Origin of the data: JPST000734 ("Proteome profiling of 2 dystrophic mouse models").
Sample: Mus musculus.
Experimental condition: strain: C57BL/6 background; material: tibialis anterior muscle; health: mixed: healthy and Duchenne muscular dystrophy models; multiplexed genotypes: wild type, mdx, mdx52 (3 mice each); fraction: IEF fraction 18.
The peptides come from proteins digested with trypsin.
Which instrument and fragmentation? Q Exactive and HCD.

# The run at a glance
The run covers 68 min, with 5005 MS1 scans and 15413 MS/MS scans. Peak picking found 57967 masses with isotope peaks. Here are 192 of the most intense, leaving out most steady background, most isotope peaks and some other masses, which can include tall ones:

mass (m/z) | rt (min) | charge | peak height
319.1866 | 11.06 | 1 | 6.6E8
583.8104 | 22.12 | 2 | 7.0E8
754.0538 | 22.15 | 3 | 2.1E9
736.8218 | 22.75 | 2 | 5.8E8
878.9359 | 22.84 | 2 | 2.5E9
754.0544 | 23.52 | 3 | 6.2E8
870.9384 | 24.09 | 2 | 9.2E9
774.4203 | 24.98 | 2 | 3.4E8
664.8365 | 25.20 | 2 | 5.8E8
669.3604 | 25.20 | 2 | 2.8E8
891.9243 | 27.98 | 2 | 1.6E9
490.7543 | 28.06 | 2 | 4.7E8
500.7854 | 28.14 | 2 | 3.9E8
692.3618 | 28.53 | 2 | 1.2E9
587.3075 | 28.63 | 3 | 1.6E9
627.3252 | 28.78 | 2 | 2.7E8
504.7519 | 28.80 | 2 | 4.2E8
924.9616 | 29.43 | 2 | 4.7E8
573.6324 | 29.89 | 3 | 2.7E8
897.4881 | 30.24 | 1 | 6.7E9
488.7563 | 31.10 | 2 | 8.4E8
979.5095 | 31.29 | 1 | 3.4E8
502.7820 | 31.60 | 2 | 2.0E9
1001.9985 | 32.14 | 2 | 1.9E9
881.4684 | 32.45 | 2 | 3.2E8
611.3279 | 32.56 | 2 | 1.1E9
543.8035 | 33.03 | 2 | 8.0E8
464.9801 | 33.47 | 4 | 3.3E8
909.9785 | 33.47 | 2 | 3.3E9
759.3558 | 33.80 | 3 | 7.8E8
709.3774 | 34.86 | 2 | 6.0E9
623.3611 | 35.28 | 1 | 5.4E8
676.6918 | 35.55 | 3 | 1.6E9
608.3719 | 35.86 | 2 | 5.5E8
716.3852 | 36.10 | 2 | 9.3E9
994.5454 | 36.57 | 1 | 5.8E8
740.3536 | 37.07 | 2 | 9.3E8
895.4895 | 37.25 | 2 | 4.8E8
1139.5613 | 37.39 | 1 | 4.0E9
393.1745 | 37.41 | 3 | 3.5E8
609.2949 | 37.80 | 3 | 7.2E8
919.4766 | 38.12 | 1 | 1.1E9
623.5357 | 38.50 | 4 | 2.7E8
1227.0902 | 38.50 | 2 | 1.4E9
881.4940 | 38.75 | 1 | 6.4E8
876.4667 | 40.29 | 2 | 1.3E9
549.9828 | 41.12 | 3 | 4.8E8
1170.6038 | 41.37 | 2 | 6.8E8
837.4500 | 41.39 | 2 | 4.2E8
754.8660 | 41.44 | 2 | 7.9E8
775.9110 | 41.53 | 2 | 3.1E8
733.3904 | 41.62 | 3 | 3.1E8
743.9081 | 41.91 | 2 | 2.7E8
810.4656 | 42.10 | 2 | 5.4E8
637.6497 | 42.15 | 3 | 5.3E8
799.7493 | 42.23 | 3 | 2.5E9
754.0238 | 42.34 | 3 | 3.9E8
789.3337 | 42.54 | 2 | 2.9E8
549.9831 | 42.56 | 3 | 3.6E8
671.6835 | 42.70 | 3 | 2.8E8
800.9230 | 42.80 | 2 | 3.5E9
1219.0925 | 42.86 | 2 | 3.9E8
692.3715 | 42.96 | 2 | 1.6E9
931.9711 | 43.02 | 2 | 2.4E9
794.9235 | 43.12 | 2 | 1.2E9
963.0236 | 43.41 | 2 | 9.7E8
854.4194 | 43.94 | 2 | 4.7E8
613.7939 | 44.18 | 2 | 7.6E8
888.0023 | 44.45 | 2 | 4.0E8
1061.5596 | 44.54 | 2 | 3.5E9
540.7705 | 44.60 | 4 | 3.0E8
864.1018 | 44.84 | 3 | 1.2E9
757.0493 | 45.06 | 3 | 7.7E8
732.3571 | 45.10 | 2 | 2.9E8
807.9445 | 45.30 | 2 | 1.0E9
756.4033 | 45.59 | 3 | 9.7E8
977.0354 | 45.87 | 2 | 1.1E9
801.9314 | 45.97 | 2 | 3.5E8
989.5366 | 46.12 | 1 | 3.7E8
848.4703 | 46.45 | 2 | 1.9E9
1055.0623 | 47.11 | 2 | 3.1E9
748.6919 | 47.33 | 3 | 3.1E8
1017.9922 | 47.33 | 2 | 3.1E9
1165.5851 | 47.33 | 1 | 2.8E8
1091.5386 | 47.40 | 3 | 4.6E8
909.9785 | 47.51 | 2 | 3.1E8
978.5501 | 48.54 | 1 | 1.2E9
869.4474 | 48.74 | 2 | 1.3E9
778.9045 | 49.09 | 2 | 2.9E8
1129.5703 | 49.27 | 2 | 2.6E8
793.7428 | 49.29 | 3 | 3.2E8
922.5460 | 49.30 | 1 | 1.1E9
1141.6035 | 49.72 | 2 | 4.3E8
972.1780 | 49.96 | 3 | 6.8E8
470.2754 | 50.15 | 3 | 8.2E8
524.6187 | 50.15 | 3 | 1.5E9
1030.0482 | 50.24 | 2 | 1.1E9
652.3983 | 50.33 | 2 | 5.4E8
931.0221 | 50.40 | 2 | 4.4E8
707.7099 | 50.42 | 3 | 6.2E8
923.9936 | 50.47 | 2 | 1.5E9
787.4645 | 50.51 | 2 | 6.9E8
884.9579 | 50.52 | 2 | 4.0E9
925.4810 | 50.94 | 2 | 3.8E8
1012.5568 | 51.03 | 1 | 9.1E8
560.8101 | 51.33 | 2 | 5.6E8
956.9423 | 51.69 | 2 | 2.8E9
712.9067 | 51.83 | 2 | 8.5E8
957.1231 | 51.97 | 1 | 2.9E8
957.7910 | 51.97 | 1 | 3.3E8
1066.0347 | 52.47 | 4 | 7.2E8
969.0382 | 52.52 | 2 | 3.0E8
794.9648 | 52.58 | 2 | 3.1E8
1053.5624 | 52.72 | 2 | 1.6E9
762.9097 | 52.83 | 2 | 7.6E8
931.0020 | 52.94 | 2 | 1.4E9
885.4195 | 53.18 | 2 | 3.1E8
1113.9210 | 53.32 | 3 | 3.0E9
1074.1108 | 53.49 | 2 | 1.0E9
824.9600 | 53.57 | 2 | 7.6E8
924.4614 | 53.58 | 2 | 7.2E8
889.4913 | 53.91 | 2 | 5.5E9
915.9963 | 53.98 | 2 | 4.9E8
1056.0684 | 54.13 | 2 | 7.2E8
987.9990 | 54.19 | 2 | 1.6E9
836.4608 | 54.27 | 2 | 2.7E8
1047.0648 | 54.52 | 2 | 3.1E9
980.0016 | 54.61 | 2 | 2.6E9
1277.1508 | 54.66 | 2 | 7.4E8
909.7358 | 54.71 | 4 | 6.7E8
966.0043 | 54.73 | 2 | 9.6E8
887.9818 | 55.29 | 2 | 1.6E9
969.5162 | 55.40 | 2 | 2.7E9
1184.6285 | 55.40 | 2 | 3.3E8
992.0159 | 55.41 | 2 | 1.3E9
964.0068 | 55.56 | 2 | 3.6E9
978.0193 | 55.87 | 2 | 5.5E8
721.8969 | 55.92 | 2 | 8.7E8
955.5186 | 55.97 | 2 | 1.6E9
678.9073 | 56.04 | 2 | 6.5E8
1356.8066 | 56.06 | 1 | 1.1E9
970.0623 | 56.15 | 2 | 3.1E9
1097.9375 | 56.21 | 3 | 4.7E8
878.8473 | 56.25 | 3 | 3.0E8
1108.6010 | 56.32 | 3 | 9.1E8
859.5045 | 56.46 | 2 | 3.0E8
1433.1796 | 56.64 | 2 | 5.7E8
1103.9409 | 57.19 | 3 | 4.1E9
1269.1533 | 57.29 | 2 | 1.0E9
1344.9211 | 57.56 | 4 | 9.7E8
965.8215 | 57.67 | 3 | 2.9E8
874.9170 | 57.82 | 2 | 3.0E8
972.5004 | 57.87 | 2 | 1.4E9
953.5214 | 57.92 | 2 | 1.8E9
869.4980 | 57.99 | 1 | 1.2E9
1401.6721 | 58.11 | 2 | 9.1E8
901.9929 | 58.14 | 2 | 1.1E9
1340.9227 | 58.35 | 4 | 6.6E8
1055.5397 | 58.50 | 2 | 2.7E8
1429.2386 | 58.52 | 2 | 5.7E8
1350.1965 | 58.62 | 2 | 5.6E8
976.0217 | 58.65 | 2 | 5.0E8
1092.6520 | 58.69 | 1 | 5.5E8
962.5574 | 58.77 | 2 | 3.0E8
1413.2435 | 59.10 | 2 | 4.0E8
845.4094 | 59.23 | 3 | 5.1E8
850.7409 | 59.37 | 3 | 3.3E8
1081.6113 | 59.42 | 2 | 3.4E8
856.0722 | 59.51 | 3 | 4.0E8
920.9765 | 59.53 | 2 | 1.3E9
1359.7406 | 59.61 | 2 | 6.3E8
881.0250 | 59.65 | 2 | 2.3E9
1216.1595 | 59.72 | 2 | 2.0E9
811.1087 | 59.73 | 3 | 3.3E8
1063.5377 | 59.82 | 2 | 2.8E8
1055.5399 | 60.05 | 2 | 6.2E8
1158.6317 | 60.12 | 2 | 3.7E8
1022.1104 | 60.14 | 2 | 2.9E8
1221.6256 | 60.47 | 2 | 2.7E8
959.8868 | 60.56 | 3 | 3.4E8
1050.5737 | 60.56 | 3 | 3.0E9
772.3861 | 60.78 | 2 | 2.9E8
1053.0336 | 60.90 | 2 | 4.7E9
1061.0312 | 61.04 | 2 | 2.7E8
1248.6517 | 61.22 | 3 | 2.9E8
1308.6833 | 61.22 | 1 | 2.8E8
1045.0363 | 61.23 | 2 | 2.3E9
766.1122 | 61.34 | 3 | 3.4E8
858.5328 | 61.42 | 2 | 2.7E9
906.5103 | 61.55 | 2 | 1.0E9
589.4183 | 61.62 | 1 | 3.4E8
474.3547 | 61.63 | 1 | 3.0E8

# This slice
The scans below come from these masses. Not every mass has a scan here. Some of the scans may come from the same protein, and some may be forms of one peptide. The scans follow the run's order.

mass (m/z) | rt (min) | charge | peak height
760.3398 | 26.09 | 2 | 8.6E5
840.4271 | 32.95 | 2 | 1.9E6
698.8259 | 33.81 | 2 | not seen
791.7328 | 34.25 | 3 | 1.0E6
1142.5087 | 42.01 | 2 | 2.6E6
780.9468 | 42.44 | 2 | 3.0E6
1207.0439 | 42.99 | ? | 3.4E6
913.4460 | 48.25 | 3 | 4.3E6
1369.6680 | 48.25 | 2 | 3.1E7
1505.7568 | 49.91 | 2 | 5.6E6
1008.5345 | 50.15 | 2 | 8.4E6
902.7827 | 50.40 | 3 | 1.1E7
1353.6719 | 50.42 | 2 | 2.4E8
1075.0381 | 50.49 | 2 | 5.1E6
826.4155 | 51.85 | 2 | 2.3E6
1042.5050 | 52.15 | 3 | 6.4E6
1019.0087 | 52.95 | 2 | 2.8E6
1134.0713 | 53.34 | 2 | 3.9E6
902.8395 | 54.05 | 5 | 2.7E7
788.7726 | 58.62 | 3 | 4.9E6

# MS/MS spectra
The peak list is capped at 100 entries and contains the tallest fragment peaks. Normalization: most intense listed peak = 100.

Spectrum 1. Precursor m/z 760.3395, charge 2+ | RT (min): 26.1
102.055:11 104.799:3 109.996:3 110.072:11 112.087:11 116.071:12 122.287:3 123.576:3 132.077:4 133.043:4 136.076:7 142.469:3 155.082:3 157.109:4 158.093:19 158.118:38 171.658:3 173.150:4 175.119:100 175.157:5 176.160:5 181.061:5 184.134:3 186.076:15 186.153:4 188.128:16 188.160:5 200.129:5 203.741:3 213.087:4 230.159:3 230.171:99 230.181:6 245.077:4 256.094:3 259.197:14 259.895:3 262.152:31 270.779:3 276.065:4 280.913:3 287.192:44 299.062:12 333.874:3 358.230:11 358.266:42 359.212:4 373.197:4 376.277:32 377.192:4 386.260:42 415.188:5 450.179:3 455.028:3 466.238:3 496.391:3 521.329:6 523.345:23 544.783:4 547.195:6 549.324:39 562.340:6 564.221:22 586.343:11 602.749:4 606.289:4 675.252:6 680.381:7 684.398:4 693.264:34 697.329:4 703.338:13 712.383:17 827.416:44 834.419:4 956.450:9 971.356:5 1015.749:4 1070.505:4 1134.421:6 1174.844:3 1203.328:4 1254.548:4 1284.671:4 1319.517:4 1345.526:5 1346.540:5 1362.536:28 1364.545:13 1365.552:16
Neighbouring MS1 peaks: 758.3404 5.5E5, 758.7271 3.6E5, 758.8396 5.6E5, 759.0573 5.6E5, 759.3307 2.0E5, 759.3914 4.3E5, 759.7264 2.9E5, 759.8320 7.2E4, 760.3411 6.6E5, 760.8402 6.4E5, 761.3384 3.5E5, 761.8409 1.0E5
Match: [+229.1629]-GVYYDENC[+57.0215]DR [0.99]
Source protein: Cathepsin K (Ctsk, P55097)
What each peak is:
102.055: immonium E
112.087: immonium R-NH3
133.043: immonium C(cam)
136.076: immonium Y
157.109: y1-H2O
158.093: y1-NH3
175.119: y1
230.171: intact tag
245.077: int DE
259.197: a1
276.065: int C[+57.0215]D
287.192: b1
358.266: a2
386.260: b2
450.179: y3
521.329: a3
547.195: y4-NH3
549.324: b3
564.221: y4
675.252: y5-H2O
684.398: a4
693.264: y5
712.383: b4
827.416: b5
956.450: b6
971.356: y7
1070.505: b7
1134.421: y8

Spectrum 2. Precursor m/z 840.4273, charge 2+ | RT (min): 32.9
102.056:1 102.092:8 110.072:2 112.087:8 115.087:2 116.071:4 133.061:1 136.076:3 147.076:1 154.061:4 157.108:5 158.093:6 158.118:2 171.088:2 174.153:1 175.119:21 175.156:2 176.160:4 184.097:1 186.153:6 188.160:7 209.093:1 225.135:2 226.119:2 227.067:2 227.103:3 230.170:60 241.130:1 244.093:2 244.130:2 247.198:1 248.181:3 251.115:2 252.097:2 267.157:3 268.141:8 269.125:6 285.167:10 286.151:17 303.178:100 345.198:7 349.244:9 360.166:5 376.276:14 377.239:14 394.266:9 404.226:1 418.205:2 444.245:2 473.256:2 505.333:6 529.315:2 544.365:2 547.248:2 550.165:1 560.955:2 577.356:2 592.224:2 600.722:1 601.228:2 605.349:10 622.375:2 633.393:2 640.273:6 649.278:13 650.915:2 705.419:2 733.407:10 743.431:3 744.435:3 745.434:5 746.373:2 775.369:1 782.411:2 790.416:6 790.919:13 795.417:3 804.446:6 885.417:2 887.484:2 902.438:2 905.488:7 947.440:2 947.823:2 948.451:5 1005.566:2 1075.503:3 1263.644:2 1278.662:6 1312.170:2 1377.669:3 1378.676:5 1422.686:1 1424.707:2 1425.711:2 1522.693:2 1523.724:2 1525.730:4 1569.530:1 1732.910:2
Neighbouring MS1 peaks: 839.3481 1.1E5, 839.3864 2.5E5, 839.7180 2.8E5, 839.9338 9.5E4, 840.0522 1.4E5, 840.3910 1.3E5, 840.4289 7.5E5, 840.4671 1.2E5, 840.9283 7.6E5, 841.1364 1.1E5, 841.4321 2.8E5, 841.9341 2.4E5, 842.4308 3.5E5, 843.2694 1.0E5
Match: [+229.1629]-FK[+100.0160]QATVEEDQR [0.90]
Source protein: Titin (Ttn, A2ASS6)
What each peak is:
102.056: immonium E
112.087: immonium R-NH3
157.108: y1-H2O
158.093: y1-NH3
175.119: y1
230.170: intact tag
285.167: y2-H2O
286.151: y2-NH3
303.178: y2
349.244: a1
377.239: b1
418.205: y3
444.245: b5-H2O++
547.248: y4
577.356: a2
605.349: b2
705.419: a3
733.407: b3
804.446: b4
887.484: b5-H2O
905.488: b5
947.440: y8
1075.503: y9
1377.669: b9

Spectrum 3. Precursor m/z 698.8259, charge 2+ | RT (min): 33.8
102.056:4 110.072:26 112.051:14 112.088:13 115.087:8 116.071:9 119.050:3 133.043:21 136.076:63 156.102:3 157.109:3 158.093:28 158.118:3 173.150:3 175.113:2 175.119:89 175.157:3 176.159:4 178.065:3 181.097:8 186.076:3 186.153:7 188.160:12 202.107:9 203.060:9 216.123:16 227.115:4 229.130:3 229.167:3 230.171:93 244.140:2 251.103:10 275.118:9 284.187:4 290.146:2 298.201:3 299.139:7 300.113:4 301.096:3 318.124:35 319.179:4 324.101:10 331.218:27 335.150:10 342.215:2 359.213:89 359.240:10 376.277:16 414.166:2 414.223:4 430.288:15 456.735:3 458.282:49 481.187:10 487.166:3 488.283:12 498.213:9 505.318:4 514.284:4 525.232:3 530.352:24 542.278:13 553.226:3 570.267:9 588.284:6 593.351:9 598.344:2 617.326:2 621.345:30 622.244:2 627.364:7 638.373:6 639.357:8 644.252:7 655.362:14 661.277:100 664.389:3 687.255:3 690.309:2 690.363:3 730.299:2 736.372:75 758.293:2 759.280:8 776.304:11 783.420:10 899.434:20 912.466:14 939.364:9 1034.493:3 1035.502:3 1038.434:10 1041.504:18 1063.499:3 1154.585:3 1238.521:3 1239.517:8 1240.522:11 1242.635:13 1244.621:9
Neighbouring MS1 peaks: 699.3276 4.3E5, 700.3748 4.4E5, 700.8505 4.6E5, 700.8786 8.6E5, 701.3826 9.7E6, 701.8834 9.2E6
Match: [+229.1629]-EVYDYYC[+57.0215]R [0.99]
Source protein: Titin (Ttn, A2ASS6)
What each peak is:
102.056: immonium E
112.088: immonium R-NH3
133.043: immonium C(cam)
136.076: immonium Y
157.109: y1-H2O
158.093: y1-NH3
175.119: y1
230.171: intact tag
318.124: y2-NH3
324.101: int YC[+57.0215]
331.218: a1
335.150: y2
359.213: b1
430.288: a2
458.282: b2
481.187: y3-NH3
487.166: int YYC[+57.0215]
498.213: y3
593.351: a3
621.345: b3
644.252: y4-NH3
661.277: y4
690.309: parent-NH3++
736.372: b4
758.293: y5-H2O
759.280: y5-NH3
776.304: y5
899.434: b5
939.364: y6
1038.434: y7

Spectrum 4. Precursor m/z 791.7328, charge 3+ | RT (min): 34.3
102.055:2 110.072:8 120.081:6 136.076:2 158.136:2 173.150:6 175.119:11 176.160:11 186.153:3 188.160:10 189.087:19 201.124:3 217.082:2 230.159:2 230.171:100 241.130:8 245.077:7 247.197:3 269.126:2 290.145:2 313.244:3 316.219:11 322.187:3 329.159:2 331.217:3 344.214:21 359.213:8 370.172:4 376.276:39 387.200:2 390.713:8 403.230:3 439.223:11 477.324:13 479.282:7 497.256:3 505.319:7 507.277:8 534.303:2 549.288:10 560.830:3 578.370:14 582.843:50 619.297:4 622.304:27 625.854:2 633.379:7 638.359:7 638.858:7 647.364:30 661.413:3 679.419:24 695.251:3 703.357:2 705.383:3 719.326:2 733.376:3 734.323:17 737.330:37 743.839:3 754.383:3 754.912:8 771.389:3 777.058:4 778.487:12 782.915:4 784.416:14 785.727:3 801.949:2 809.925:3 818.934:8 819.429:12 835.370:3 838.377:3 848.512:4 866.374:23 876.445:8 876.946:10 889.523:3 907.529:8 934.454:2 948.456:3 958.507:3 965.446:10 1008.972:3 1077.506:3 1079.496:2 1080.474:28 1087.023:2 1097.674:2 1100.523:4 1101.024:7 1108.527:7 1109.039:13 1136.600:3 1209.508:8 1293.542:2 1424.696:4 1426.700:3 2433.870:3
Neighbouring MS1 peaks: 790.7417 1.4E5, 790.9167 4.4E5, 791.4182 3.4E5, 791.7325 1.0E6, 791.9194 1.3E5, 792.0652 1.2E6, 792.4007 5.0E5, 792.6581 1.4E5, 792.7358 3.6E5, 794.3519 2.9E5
Match: [+229.1629]-NYDDEVDETREVTTTK[+229.1629] [0.99]
Source protein: Titin (Ttn, A2ASS6)
What each peak is:
102.055: immonium E
136.076: immonium Y
201.124: int VT
217.082: int DE-CO
230.159: y2-H2O++
230.171: intact tag
245.077: int DE
316.219: a1
344.214: b1
376.276: y1
387.200: int ETR
477.324: y2
479.282: a2
507.277: b2
578.370: y3
582.843: y8++
622.304: b3
638.359: y9-H2O++
638.858: y9-NH3++
647.364: y9++
661.413: y4-H2O
679.419: y4
719.326: b4-H2O
737.330: b4
778.487: y5
785.727: parent-H2O+++
809.925: y12-H2O++
818.934: y12++
819.429: y12++ isotope
838.377: a5
866.374: b5
876.445: y13++
876.946: y13++ isotope
889.523: y6-H2O
907.529: y6
965.446: b6
1080.474: b7
1209.508: b8
1293.542: b9-NH3

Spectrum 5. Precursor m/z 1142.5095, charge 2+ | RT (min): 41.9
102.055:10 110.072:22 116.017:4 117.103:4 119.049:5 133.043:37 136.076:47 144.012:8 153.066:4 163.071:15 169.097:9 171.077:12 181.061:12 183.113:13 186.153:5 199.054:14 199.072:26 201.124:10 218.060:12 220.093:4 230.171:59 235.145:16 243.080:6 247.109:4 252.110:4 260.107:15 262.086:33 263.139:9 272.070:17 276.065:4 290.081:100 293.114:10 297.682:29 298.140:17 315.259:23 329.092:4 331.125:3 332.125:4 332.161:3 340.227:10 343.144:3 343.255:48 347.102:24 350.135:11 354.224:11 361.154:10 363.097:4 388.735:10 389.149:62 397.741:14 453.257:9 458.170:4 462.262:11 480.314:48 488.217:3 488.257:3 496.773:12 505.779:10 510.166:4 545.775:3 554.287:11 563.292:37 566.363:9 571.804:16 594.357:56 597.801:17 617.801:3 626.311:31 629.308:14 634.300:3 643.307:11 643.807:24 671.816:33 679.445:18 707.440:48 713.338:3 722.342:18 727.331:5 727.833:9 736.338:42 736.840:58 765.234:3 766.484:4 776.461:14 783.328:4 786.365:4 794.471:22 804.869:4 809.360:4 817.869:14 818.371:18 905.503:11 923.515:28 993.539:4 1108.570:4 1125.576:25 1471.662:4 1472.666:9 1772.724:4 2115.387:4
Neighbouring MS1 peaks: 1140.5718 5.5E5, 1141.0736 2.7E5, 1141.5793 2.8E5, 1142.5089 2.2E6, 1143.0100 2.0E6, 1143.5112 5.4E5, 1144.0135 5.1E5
Match: [+229.1629]-IHNLSESDC[+57.0215]GEYVC[+57.0215]EVSG [0.99]
Source protein: Titin (Ttn, A2ASS6)
What each peak is:
102.055: immonium E
110.072: immonium H
133.043: immonium C(cam)
136.076: immonium Y
163.071: y2
230.171: intact tag
315.259: a1
329.092: int C[+57.0215]GE-H2O
332.125: int GEY-H2O
343.255: b1
347.102: int C[+57.0215]GE
350.135: int GEY
363.097: int SDC[+57.0215]
389.149: int VC[+57.0215]E
480.314: b2
488.217: int VC[+57.0215]EV
510.166: int C[+57.0215]GEY
566.363: a3
594.357: b3
634.300: b9-H2O++
643.307: b9++
671.816: b10++
679.445: a4
707.440: b4
727.331: b11-H2O++
727.833: b11-H2O++ isotope
736.338: b11++
736.840: b11++ isotope
776.461: b5-H2O
794.471: b5
809.360: b12-NH3++
817.869: b12++
818.371: b12++ isotope
905.503: b6-H2O
923.515: b6
1125.576: b8
1471.662: b11

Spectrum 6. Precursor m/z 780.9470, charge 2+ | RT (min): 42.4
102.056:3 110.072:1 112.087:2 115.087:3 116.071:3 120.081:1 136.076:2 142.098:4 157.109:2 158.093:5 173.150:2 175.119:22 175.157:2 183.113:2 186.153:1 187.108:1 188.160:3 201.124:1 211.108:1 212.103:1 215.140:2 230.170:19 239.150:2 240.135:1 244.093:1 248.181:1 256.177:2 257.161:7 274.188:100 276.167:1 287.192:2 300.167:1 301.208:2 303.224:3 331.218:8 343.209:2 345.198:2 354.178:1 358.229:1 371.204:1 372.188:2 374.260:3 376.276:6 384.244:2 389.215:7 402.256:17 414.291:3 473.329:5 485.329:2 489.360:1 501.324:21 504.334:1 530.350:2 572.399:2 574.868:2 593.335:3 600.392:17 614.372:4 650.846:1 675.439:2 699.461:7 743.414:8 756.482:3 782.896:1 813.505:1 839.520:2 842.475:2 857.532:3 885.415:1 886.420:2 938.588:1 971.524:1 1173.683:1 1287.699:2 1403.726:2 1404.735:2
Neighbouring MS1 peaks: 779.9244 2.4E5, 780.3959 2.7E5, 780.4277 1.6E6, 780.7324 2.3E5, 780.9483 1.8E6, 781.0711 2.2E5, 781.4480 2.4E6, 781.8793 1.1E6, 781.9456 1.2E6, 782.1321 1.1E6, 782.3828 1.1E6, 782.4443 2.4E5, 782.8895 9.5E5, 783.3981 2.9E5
Match: [+229.1629]-TAVVVGTVTDDVR [0.99]
Source protein: Large ribosomal subunit protein eL18 (Rpl18, P35980)
What each peak is:
112.087: immonium R-NH3
157.109: y1-H2O
158.093: y1-NH3
175.119: y1
183.113: int TV-H2O
201.124: int TV
230.170: intact tag
256.177: y2-H2O
257.161: y2-NH3
274.188: y2
303.224: a1
331.218: b1
371.204: y3-H2O
372.188: y3-NH3
374.260: a2
384.244: b2-H2O
389.215: y3
402.256: b2
473.329: a3
501.324: b3
572.399: a4
600.392: b4
699.461: b5
756.482: b6
839.520: b7-H2O
857.532: b7
938.588: b8-H2O
1287.699: b11

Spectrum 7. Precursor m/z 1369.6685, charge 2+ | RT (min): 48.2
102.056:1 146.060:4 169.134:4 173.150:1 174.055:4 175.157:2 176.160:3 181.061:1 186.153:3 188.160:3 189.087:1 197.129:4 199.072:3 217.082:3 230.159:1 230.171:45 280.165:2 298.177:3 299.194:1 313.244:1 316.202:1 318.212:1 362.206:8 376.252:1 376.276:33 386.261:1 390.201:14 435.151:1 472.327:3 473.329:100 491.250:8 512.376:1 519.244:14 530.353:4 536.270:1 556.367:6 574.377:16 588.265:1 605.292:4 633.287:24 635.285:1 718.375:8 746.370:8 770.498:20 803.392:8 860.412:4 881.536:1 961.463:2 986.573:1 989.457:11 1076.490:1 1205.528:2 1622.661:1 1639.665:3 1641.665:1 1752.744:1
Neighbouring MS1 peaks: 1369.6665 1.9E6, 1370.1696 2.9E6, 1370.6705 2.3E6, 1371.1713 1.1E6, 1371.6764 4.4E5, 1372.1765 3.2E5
Match: [+229.1629]-C[+57.0215]ENLGGESEW[+31.9898]SEISEPVTPK[+229.1629] [0.85]
Source protein: Titin (Ttn, A2ASS6)
What each peak is:
102.056: immonium E
169.134: int PV-CO
189.087: int ES-CO
197.129: int PV
199.072: int ES-H2O
217.082: int ES
230.171: intact tag
280.165: int PVT-H2O
298.177: int PVT
362.206: a1
376.276: y1
390.201: b1
435.151: int SEW[+31.9898]
473.329: y2
491.250: a2
519.244: b2
556.367: y3-H2O
574.377: y3
605.292: a3
633.287: b3
718.375: a4
746.370: b4
770.498: y5
803.392: b5
860.412: b6
881.536: y6-H2O
961.463: a7
986.573: y7
989.457: b7
1076.490: b8
1205.528: b9
1622.661: b12-NH3
1639.665: b12

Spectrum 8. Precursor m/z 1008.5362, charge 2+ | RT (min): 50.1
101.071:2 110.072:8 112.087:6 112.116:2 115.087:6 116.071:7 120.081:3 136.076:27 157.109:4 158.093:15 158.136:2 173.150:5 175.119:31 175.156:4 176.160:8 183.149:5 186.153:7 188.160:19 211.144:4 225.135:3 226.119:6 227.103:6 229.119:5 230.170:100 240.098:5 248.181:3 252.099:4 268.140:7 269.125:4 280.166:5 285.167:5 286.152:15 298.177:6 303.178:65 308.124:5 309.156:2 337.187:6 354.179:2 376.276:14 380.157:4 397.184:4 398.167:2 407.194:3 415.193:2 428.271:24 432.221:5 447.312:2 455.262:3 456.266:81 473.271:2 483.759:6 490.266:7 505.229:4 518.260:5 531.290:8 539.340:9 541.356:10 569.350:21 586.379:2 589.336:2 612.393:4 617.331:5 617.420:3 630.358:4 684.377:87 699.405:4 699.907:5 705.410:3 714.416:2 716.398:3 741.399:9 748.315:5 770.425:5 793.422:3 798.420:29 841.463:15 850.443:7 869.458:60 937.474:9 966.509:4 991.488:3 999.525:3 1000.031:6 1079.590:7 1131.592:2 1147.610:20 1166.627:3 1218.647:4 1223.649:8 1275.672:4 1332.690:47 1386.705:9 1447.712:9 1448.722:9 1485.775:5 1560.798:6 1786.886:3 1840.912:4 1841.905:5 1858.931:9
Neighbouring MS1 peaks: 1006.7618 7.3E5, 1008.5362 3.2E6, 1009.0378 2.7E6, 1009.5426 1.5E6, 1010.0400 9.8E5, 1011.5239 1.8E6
Match: [+229.1629]-PELDGGAPLSGYVVEQR [0.99]
Source protein: Titin (Ttn, A2ASS6)
What each peak is:
101.071: immonium Q
112.087: immonium R-NH3
136.076: immonium Y
157.109: y1-H2O
158.093: y1-NH3
175.119: y1
183.149: int PL-CO
211.144: int PL
226.119: int GAP
229.119: int LD
230.170: intact tag
280.166: int PLS-H2O
285.167: y2-H2O
286.152: y2-NH3
298.177: int PLS
303.178: y2
308.124: int SGY
407.194: int SGYV
415.193: y3-NH3
428.271: a2
432.221: y3
456.266: b2
518.260: int PLSGY
531.290: y4
541.356: a3
569.350: b3
617.331: int PLSGYV
630.358: y5
684.377: b4
741.399: b5
770.425: a6
793.422: y6
798.420: b6
841.463: a7
850.443: y7
869.458: b7
937.474: y8
966.509: b8
999.525: parent-H2O++
1000.031: parent-H2O++ isotope
1079.590: b9
1147.610: y10
1166.627: b10
1218.647: y11
1223.649: b11
1275.672: y12
1332.690: y13
1386.705: b12
1447.712: y14
1448.722: y14 isotope
1485.775: b13
1560.798: y15

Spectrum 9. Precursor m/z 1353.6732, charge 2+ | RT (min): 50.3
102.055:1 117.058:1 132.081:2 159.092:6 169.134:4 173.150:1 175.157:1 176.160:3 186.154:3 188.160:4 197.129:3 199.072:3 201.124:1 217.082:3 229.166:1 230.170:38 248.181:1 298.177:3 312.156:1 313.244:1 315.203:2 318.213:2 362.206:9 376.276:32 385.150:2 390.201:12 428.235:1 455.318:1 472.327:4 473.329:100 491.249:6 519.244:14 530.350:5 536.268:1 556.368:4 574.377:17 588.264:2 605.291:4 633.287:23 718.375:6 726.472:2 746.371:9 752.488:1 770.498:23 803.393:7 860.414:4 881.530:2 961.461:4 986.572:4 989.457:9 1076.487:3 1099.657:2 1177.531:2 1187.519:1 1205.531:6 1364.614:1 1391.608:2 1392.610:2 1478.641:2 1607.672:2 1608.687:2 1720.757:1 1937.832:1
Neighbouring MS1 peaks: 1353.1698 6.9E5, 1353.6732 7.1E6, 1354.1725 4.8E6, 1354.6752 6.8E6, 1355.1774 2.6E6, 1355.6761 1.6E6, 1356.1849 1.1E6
Relative to scan 7, this peptide measures about 31.99 Da lighter. Recurring here: scan 7's b7, b8, b9, y1, y2, y3, y5 and y7. Moved by the same mass: that scan's b12 to 1607.672.
Match: [+229.1629]-C[+57.0215]ENLGGESEWSEISEPVTPK[+229.1629] [0.99]
Source protein: Titin (Ttn, A2ASS6)
What each peak is:
102.055: immonium E
159.092: immonium W
169.134: int PV-CO
197.129: int PV
199.072: int ES-H2O
201.124: int IS
217.082: int ES
230.170: intact tag
298.177: int PVT
362.206: a1
376.276: y1
390.201: b1
455.318: y2-H2O
473.329: y2
491.249: a2
519.244: b2
556.368: y3-H2O
574.377: y3
605.291: a3
633.287: b3
718.375: a4
746.371: b4
752.488: y5-H2O
770.498: y5
803.393: b5
860.414: b6
881.530: y6-H2O
961.461: a7
986.572: y7
989.457: b7
1076.487: b8
1099.657: y8
1177.531: a9
1187.519: b9-H2O
1205.531: b9
1391.608: b10
1392.610: b10 isotope
1478.641: b11
1607.672: b12
1608.687: b12 isotope
1720.757: b13

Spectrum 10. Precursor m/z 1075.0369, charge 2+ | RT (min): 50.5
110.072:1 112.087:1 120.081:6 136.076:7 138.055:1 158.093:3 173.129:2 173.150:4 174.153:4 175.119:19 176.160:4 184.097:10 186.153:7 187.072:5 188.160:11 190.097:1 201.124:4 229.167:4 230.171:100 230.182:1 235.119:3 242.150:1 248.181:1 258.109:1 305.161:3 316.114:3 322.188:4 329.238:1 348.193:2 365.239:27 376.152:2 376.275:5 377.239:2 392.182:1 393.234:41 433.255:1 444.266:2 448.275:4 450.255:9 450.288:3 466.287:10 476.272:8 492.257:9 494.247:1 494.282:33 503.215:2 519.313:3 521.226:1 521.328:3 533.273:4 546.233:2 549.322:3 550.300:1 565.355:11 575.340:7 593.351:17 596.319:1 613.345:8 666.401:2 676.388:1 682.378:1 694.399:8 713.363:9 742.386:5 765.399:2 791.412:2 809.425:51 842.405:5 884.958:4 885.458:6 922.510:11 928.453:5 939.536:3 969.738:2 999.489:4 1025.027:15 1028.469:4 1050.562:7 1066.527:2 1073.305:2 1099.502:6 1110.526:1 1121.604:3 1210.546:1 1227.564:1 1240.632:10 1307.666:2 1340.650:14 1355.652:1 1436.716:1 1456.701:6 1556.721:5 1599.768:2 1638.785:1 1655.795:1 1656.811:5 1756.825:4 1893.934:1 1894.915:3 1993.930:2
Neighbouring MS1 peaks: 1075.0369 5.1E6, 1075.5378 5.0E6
Match: [+229.1629]-YTVTDLQAGEEYK[+100.0160]FR [0.90]
Source protein: Titin (Ttn, A2ASS6)
What each peak is:
112.087: immonium R-NH3
120.081: immonium F
136.076: immonium Y
158.093: y1-NH3
173.129: int TV-CO
175.119: y1
187.072: int GE
201.124: int TV
230.171: intact tag
242.150: int LQ
258.109: int AGE
305.161: y2-NH3
316.114: int GEE
322.188: y2
365.239: a1
392.182: int YK[+100.0160]
393.234: b1
466.287: a2
476.272: b2-H2O
494.282: b2
503.215: int EYK[+100.0160]-H2O
521.226: int EYK[+100.0160]
533.273: y3-NH3
550.300: y3
565.355: a3
575.340: b3-H2O
593.351: b3
666.401: a4
676.388: b4-H2O
694.399: b4
713.363: y4
791.412: b5-H2O
809.425: b5
842.405: y5
922.510: b6
1028.469: y7
1050.562: b7
1066.527: parent-NH3++
1099.502: y8
1121.604: b8
1210.546: y9-NH3
1227.564: y9
1307.666: b10
1340.650: y10
1436.716: b11
1556.721: y12
1599.768: b12
1655.795: y13
1756.825: y14

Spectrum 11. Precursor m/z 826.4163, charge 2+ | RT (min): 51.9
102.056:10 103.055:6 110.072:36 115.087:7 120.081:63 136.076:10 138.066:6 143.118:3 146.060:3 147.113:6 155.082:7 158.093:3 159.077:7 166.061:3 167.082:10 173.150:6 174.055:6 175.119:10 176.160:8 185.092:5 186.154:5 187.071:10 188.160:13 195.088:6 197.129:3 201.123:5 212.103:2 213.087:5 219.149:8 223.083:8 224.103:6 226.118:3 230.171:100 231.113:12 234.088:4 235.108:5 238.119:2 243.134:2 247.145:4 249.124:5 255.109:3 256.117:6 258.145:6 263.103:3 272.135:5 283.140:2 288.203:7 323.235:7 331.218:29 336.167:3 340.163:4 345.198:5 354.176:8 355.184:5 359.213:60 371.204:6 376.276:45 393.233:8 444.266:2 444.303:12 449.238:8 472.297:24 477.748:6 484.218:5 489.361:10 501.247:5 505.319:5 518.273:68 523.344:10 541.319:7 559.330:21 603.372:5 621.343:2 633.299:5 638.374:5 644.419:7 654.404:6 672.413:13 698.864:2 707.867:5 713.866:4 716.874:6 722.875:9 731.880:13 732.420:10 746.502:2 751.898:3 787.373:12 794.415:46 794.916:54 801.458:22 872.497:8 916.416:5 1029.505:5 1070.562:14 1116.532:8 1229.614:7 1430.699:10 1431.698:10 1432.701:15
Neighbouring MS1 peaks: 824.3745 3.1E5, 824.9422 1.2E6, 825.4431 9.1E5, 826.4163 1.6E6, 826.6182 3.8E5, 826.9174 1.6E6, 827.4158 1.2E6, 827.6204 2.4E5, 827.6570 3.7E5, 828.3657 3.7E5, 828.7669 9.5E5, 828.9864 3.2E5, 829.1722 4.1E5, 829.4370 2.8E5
Match: [+229.1629]-EISLEAM[+15.9949]DFVD[-18.0106]R [0.90]
Source protein: Titin (Ttn, A2ASS6)
What each peak is:
102.056: immonium E
120.081: immonium F
158.093: y1-NH3
175.119: y1
230.171: intact tag
255.109: y2-NH3
272.135: y2
331.218: a1
354.176: y3-NH3
359.213: b1
371.204: y3
444.303: a2
472.297: b2
501.247: y4-NH3
518.273: y4
541.319: b3-H2O
559.330: b3
633.299: y5
644.419: a4
654.404: b4-H2O
672.413: b4
787.373: y7-CH4SO
794.415: parent-CH4SO++
794.916: parent-CH4SO++ isotope
801.458: b5
872.497: b6
916.416: y8-CH4SO
1029.505: y9-CH4SO
1070.562: b8-CH4SO
1116.532: y10-CH4SO
1229.614: y11-CH4SO

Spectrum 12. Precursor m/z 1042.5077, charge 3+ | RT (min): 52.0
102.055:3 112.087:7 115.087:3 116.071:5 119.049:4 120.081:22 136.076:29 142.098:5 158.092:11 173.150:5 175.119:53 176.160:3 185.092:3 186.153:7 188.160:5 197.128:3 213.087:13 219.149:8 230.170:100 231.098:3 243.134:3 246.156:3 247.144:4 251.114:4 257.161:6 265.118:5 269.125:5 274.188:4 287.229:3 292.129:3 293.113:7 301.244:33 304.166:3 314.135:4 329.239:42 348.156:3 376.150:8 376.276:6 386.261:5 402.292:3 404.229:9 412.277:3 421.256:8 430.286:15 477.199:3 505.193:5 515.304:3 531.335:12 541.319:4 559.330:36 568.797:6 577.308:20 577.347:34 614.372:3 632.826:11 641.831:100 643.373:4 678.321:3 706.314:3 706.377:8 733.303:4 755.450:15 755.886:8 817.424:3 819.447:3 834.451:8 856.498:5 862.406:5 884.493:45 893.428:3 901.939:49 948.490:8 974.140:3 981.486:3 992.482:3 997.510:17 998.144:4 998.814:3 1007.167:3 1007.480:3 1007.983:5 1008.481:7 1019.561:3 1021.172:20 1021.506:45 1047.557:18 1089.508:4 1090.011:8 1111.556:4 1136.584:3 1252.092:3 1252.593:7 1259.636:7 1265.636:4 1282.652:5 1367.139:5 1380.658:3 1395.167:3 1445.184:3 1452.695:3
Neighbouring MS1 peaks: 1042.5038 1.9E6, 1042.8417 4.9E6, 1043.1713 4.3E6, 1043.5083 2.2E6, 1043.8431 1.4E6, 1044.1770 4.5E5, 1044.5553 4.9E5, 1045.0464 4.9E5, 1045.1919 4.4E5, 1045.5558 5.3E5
Match: [+229.1629]-VTEM[+15.9949]LEYPDYELDERYQEGVFVR [0.99]
Source protein: Titin (Ttn, A2ASS6)
What each peak is:
102.055: immonium E
112.087: immonium R-NH3
120.081: immonium F
136.076: immonium Y
158.092: y1-NH3
175.119: y1
185.092: int PD-CO
213.087: int PD
219.149: int VF-CO
230.170: intact tag
231.098: int TE
243.134: int LE
247.144: int VF
257.161: y2-NH3
265.118: int EY-CO
274.188: y2
292.129: int YQ
293.113: int EY
301.244: a1
304.166: int GVF
329.239: b1
376.150: int YPD
402.292: a2
404.229: y3-NH3
412.277: b2-H2O
421.256: y3
430.286: b2
505.193: int EYPD
531.335: a3
541.319: b3-H2O
559.330: b3
568.797: y9-NH3++
577.308: y9++
577.347: y5
632.826: y10-H2O++
641.831: y10++
733.303: int PDYELD
755.450: b5-CH4SO
755.886: y12++
817.424: y7-NH3
819.447: b5
834.451: y7
884.493: b6-CH4SO
893.428: y14-NH3++
901.939: y14++
948.490: b6
997.510: y8
1007.983: y16++
1008.481: y16++ isotope
1021.172: parent-CH4SO+++
1021.506: parent-CH4SO+++ isotope
1047.557: b7-CH4SO
1089.508: y17++
1090.011: y17++ isotope
1111.556: b7
1136.584: y9-NH3
1259.636: b9-CH4SO
1265.636: y10-NH3
1282.652: y10
1380.658: y11-NH3

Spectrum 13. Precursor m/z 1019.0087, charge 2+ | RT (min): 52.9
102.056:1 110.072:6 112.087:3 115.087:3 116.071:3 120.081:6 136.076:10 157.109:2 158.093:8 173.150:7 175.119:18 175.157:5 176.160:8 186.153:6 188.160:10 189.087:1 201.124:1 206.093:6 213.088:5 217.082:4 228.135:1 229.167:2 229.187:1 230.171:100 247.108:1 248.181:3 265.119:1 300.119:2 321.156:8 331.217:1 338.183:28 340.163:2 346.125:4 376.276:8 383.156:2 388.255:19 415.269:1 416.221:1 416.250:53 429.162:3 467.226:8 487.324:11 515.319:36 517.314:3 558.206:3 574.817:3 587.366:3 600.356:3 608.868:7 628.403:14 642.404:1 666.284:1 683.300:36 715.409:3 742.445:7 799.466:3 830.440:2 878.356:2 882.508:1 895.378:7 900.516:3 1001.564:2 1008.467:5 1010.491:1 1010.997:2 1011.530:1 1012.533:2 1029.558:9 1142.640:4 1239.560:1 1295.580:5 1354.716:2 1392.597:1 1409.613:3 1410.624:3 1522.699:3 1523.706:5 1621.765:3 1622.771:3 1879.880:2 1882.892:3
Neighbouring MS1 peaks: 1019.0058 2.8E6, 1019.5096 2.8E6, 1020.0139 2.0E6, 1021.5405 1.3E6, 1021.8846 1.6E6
Match: [+229.1629]-WVLNGTELPN[+0.9840]SEEYR [0.99]
Source protein: Titin (Ttn, A2ASS6)
What each peak is:
102.056: immonium E
112.087: immonium R-NH3
136.076: immonium Y
157.109: y1-H2O
158.093: y1-NH3
175.119: y1
189.087: int SE-CO
213.088: int PN[+0.9840]
217.082: int SE
228.135: int LN
230.171: intact tag
300.119: int PN[+0.9840]S
321.156: y2-NH3
338.183: y2
346.125: int SEE
388.255: a1
416.250: b1
429.162: int PN[+0.9840]SE
467.226: y3
487.324: a2
515.319: b2
558.206: int PN[+0.9840]SEE
628.403: b3
683.300: y5
742.445: b4
799.466: b5
878.356: y7-NH3
882.508: b6-H2O
895.378: y7
900.516: b6
1001.564: a7
1008.467: y8
1010.491: parent-NH3++
1010.997: parent-NH3++ isotope
1012.533: b7-NH3
1029.558: b7
1142.640: b8
1295.580: y11
1354.716: b10
1392.597: y12-NH3
1409.613: y12
1410.624: y12 isotope
1522.699: y13
1523.706: y13 isotope
1621.765: y14
1622.771: y14 isotope

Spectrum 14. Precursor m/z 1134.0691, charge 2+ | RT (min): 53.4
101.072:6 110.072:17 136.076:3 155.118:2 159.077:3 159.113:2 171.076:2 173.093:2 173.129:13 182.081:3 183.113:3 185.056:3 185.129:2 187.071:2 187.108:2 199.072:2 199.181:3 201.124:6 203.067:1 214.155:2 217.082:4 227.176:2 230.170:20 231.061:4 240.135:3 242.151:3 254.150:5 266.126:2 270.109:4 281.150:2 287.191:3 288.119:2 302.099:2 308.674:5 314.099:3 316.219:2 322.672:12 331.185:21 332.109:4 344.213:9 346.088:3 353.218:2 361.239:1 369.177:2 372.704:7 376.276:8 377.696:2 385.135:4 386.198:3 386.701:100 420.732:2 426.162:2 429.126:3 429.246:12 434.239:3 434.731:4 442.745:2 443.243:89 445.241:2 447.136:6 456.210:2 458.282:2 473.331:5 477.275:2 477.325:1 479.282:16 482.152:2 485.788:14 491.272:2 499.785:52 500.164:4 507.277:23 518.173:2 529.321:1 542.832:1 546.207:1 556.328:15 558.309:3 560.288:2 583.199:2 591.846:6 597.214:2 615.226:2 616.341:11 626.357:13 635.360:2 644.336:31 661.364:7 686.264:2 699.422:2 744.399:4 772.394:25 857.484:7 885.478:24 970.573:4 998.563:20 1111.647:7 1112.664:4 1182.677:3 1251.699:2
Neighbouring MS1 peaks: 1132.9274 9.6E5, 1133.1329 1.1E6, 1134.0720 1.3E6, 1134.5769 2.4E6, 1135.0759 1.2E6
Match: [+229.1629]-GGYHQLIIASVTDDDATVY [0.90]
Source protein: Titin (Ttn, A2ASS6)
What each peak is:
101.072: immonium Q
110.072: immonium H
136.076: immonium Y
182.081: y1
230.170: intact tag
270.109: int DAT-H2O
281.150: y2
287.191: b1
288.119: int DAT
302.099: int DDA
314.099: int TDD-H2O
316.219: a2
332.109: int TDD
344.213: b2
346.088: int DDD
447.136: int TDDD
479.282: a3
507.277: b3
591.846: b9++
616.341: a4
626.357: b10-H2O++
635.360: b10++
644.336: b4
744.399: a5
772.394: b5
857.484: a6
885.478: b6
970.573: a7
998.563: b7
1111.647: b8
1182.677: b9
1251.699: b10-H2O

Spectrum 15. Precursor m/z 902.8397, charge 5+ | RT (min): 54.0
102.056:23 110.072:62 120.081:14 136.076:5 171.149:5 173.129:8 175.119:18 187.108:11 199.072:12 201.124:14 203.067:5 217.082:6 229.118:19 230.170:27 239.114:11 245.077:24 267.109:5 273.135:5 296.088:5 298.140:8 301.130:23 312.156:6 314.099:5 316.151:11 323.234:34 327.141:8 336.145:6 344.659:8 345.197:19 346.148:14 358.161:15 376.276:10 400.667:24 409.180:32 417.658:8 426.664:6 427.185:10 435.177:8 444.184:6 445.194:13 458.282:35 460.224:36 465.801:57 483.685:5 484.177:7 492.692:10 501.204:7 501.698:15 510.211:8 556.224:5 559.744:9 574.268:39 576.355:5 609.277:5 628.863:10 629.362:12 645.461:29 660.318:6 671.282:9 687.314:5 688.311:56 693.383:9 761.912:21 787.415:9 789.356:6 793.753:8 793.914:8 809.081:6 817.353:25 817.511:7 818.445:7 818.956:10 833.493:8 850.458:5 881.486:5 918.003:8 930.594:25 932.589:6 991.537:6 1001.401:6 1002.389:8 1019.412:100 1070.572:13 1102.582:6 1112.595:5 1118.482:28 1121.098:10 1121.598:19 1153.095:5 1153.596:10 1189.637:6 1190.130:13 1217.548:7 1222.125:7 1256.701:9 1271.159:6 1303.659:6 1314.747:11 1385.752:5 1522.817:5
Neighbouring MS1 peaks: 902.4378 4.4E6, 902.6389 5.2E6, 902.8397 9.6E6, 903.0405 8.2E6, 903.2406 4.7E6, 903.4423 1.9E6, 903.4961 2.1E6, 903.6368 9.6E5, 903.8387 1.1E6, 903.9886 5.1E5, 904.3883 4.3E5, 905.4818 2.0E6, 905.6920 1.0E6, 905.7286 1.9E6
Match: [+229.1629]-DDNNESDVVESLDEIYHTGTFAQIHEM[+15.9949]QDLGDK[+229.1629]LR via the M+2 peak [0.85]
Source protein: Lon protease homolog, mitochondrial (Lonp1, Q8CGK3)
What each peak is:
102.056: immonium E
110.072: immonium H
120.081: immonium F
136.076: immonium Y
173.129: int SL-CO
175.119: y1
199.072: int ES-H2O
201.124: int SL
203.067: int SD
217.082: int ES
229.118: int VE
230.170: intact tag
239.114: int HT
245.077: int DE
267.109: int HE
273.135: int YH-CO
298.140: int VES-H2O
301.130: int YH
316.151: int VES
323.234: y3++
345.197: b1
358.161: int LDE
445.194: int ESLD
460.224: b2
465.801: y6++
574.268: b3
645.461: y3
660.318: a4
671.282: b4-NH3
688.311: b4
761.912: y11-CH4SO++
789.356: a5
793.914: y11++
817.353: b5
817.511: y5
850.458: y12++
930.594: y6
1001.401: b7-H2O
1002.389: b7-NH3
1019.412: b7
1118.482: b8
1121.098: y18-CH4SO++
1121.598: y18-CH4SO++ isotope
1153.095: y18++
1153.596: y18++ isotope
1217.548: b9
1385.752: y10-CH4SO
1522.817: y11-CH4SO

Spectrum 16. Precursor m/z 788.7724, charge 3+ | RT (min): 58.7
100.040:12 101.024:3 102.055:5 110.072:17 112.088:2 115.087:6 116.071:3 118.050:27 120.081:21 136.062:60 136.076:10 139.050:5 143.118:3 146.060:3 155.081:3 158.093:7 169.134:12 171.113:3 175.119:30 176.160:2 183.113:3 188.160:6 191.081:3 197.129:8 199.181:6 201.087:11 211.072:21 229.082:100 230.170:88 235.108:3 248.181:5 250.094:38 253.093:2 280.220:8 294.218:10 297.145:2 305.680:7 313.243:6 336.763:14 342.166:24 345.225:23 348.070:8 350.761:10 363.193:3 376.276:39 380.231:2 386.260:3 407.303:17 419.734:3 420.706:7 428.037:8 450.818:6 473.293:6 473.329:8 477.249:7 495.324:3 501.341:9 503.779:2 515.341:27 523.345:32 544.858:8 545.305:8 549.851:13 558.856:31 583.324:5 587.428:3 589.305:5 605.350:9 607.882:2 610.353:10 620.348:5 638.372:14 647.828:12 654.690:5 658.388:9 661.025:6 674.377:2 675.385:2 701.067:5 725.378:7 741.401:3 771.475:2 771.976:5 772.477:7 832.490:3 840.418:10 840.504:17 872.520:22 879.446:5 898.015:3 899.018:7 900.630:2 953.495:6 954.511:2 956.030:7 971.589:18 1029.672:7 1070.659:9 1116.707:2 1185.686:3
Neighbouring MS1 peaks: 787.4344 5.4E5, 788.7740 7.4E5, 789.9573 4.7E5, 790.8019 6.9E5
Match: unidentified

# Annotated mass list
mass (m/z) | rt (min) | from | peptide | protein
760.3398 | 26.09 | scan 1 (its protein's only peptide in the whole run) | [+229.1629]-GVYYDENC[+57.0215]DR | Ctsk (rests on one peptide)
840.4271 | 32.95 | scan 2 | [+229.1629]-FK[+100.0160]QATVEEDQR | Ttn
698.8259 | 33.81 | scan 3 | [+229.1629]-EVYDYYC[+57.0215]R | Ttn
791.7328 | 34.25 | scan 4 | [+229.1629]-NYDDEVDETREVTTTK[+229.1629] | Ttn
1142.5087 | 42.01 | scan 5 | [+229.1629]-IHNLSESDC[+57.0215]GEYVC[+57.0215]EVSG | Ttn
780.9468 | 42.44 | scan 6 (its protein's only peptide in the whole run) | [+229.1629]-TAVVVGTVTDDVR | Rpl18 (rests on one peptide)
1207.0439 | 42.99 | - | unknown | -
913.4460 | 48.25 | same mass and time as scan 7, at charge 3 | [+229.1629]-C[+57.0215]ENLGGESEW[+31.9898]SEISEPVTPK[+229.1629] | Ttn
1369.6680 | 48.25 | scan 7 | [+229.1629]-C[+57.0215]ENLGGESEW[+31.9898]SEISEPVTPK[+229.1629] | Ttn
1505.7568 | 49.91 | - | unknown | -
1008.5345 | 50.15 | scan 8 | [+229.1629]-PELDGGAPLSGYVVEQR | Ttn
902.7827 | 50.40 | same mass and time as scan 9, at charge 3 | [+229.1629]-C[+57.0215]ENLGGESEWSEISEPVTPK[+229.1629] | Ttn
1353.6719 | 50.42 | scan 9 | [+229.1629]-C[+57.0215]ENLGGESEWSEISEPVTPK[+229.1629] | Ttn
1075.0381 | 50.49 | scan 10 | [+229.1629]-YTVTDLQAGEEYK[+100.0160]FR | Ttn
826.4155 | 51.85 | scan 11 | [+229.1629]-EISLEAM[+15.9949]DFVD[-18.0106]R | Ttn
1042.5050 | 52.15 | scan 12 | [+229.1629]-VTEM[+15.9949]LEYPDYELDERYQEGVFVR | Ttn
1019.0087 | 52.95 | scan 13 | [+229.1629]-WVLNGTELPN[+0.9840]SEEYR | Ttn
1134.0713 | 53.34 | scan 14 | [+229.1629]-GGYHQLIIASVTDDDATVY | Ttn
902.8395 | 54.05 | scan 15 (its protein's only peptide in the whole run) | [+229.1629]-DDNNESDVVESLDEIYHTGTFAQIHEM[+15.9949]QDLGDK[+229.1629]LR via the M+2 peak | Lonp1 (rests on one peptide)
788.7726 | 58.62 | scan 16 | unknown | -

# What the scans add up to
- Scans 2, 3, 4, 5, 7, 8, 9, 10, 11, 12, 13 and 14: 11 peptides of Titin (Ttn, A2ASS6). These scans cover residues 30102-30116, 31645-31661, 31916-31938, 32690-32709, 32771-32789, 33012-33027, 33262-33273, 33452-33459, 33768-33778, 34567-34584 and 34859-34873 of its 35213 residues.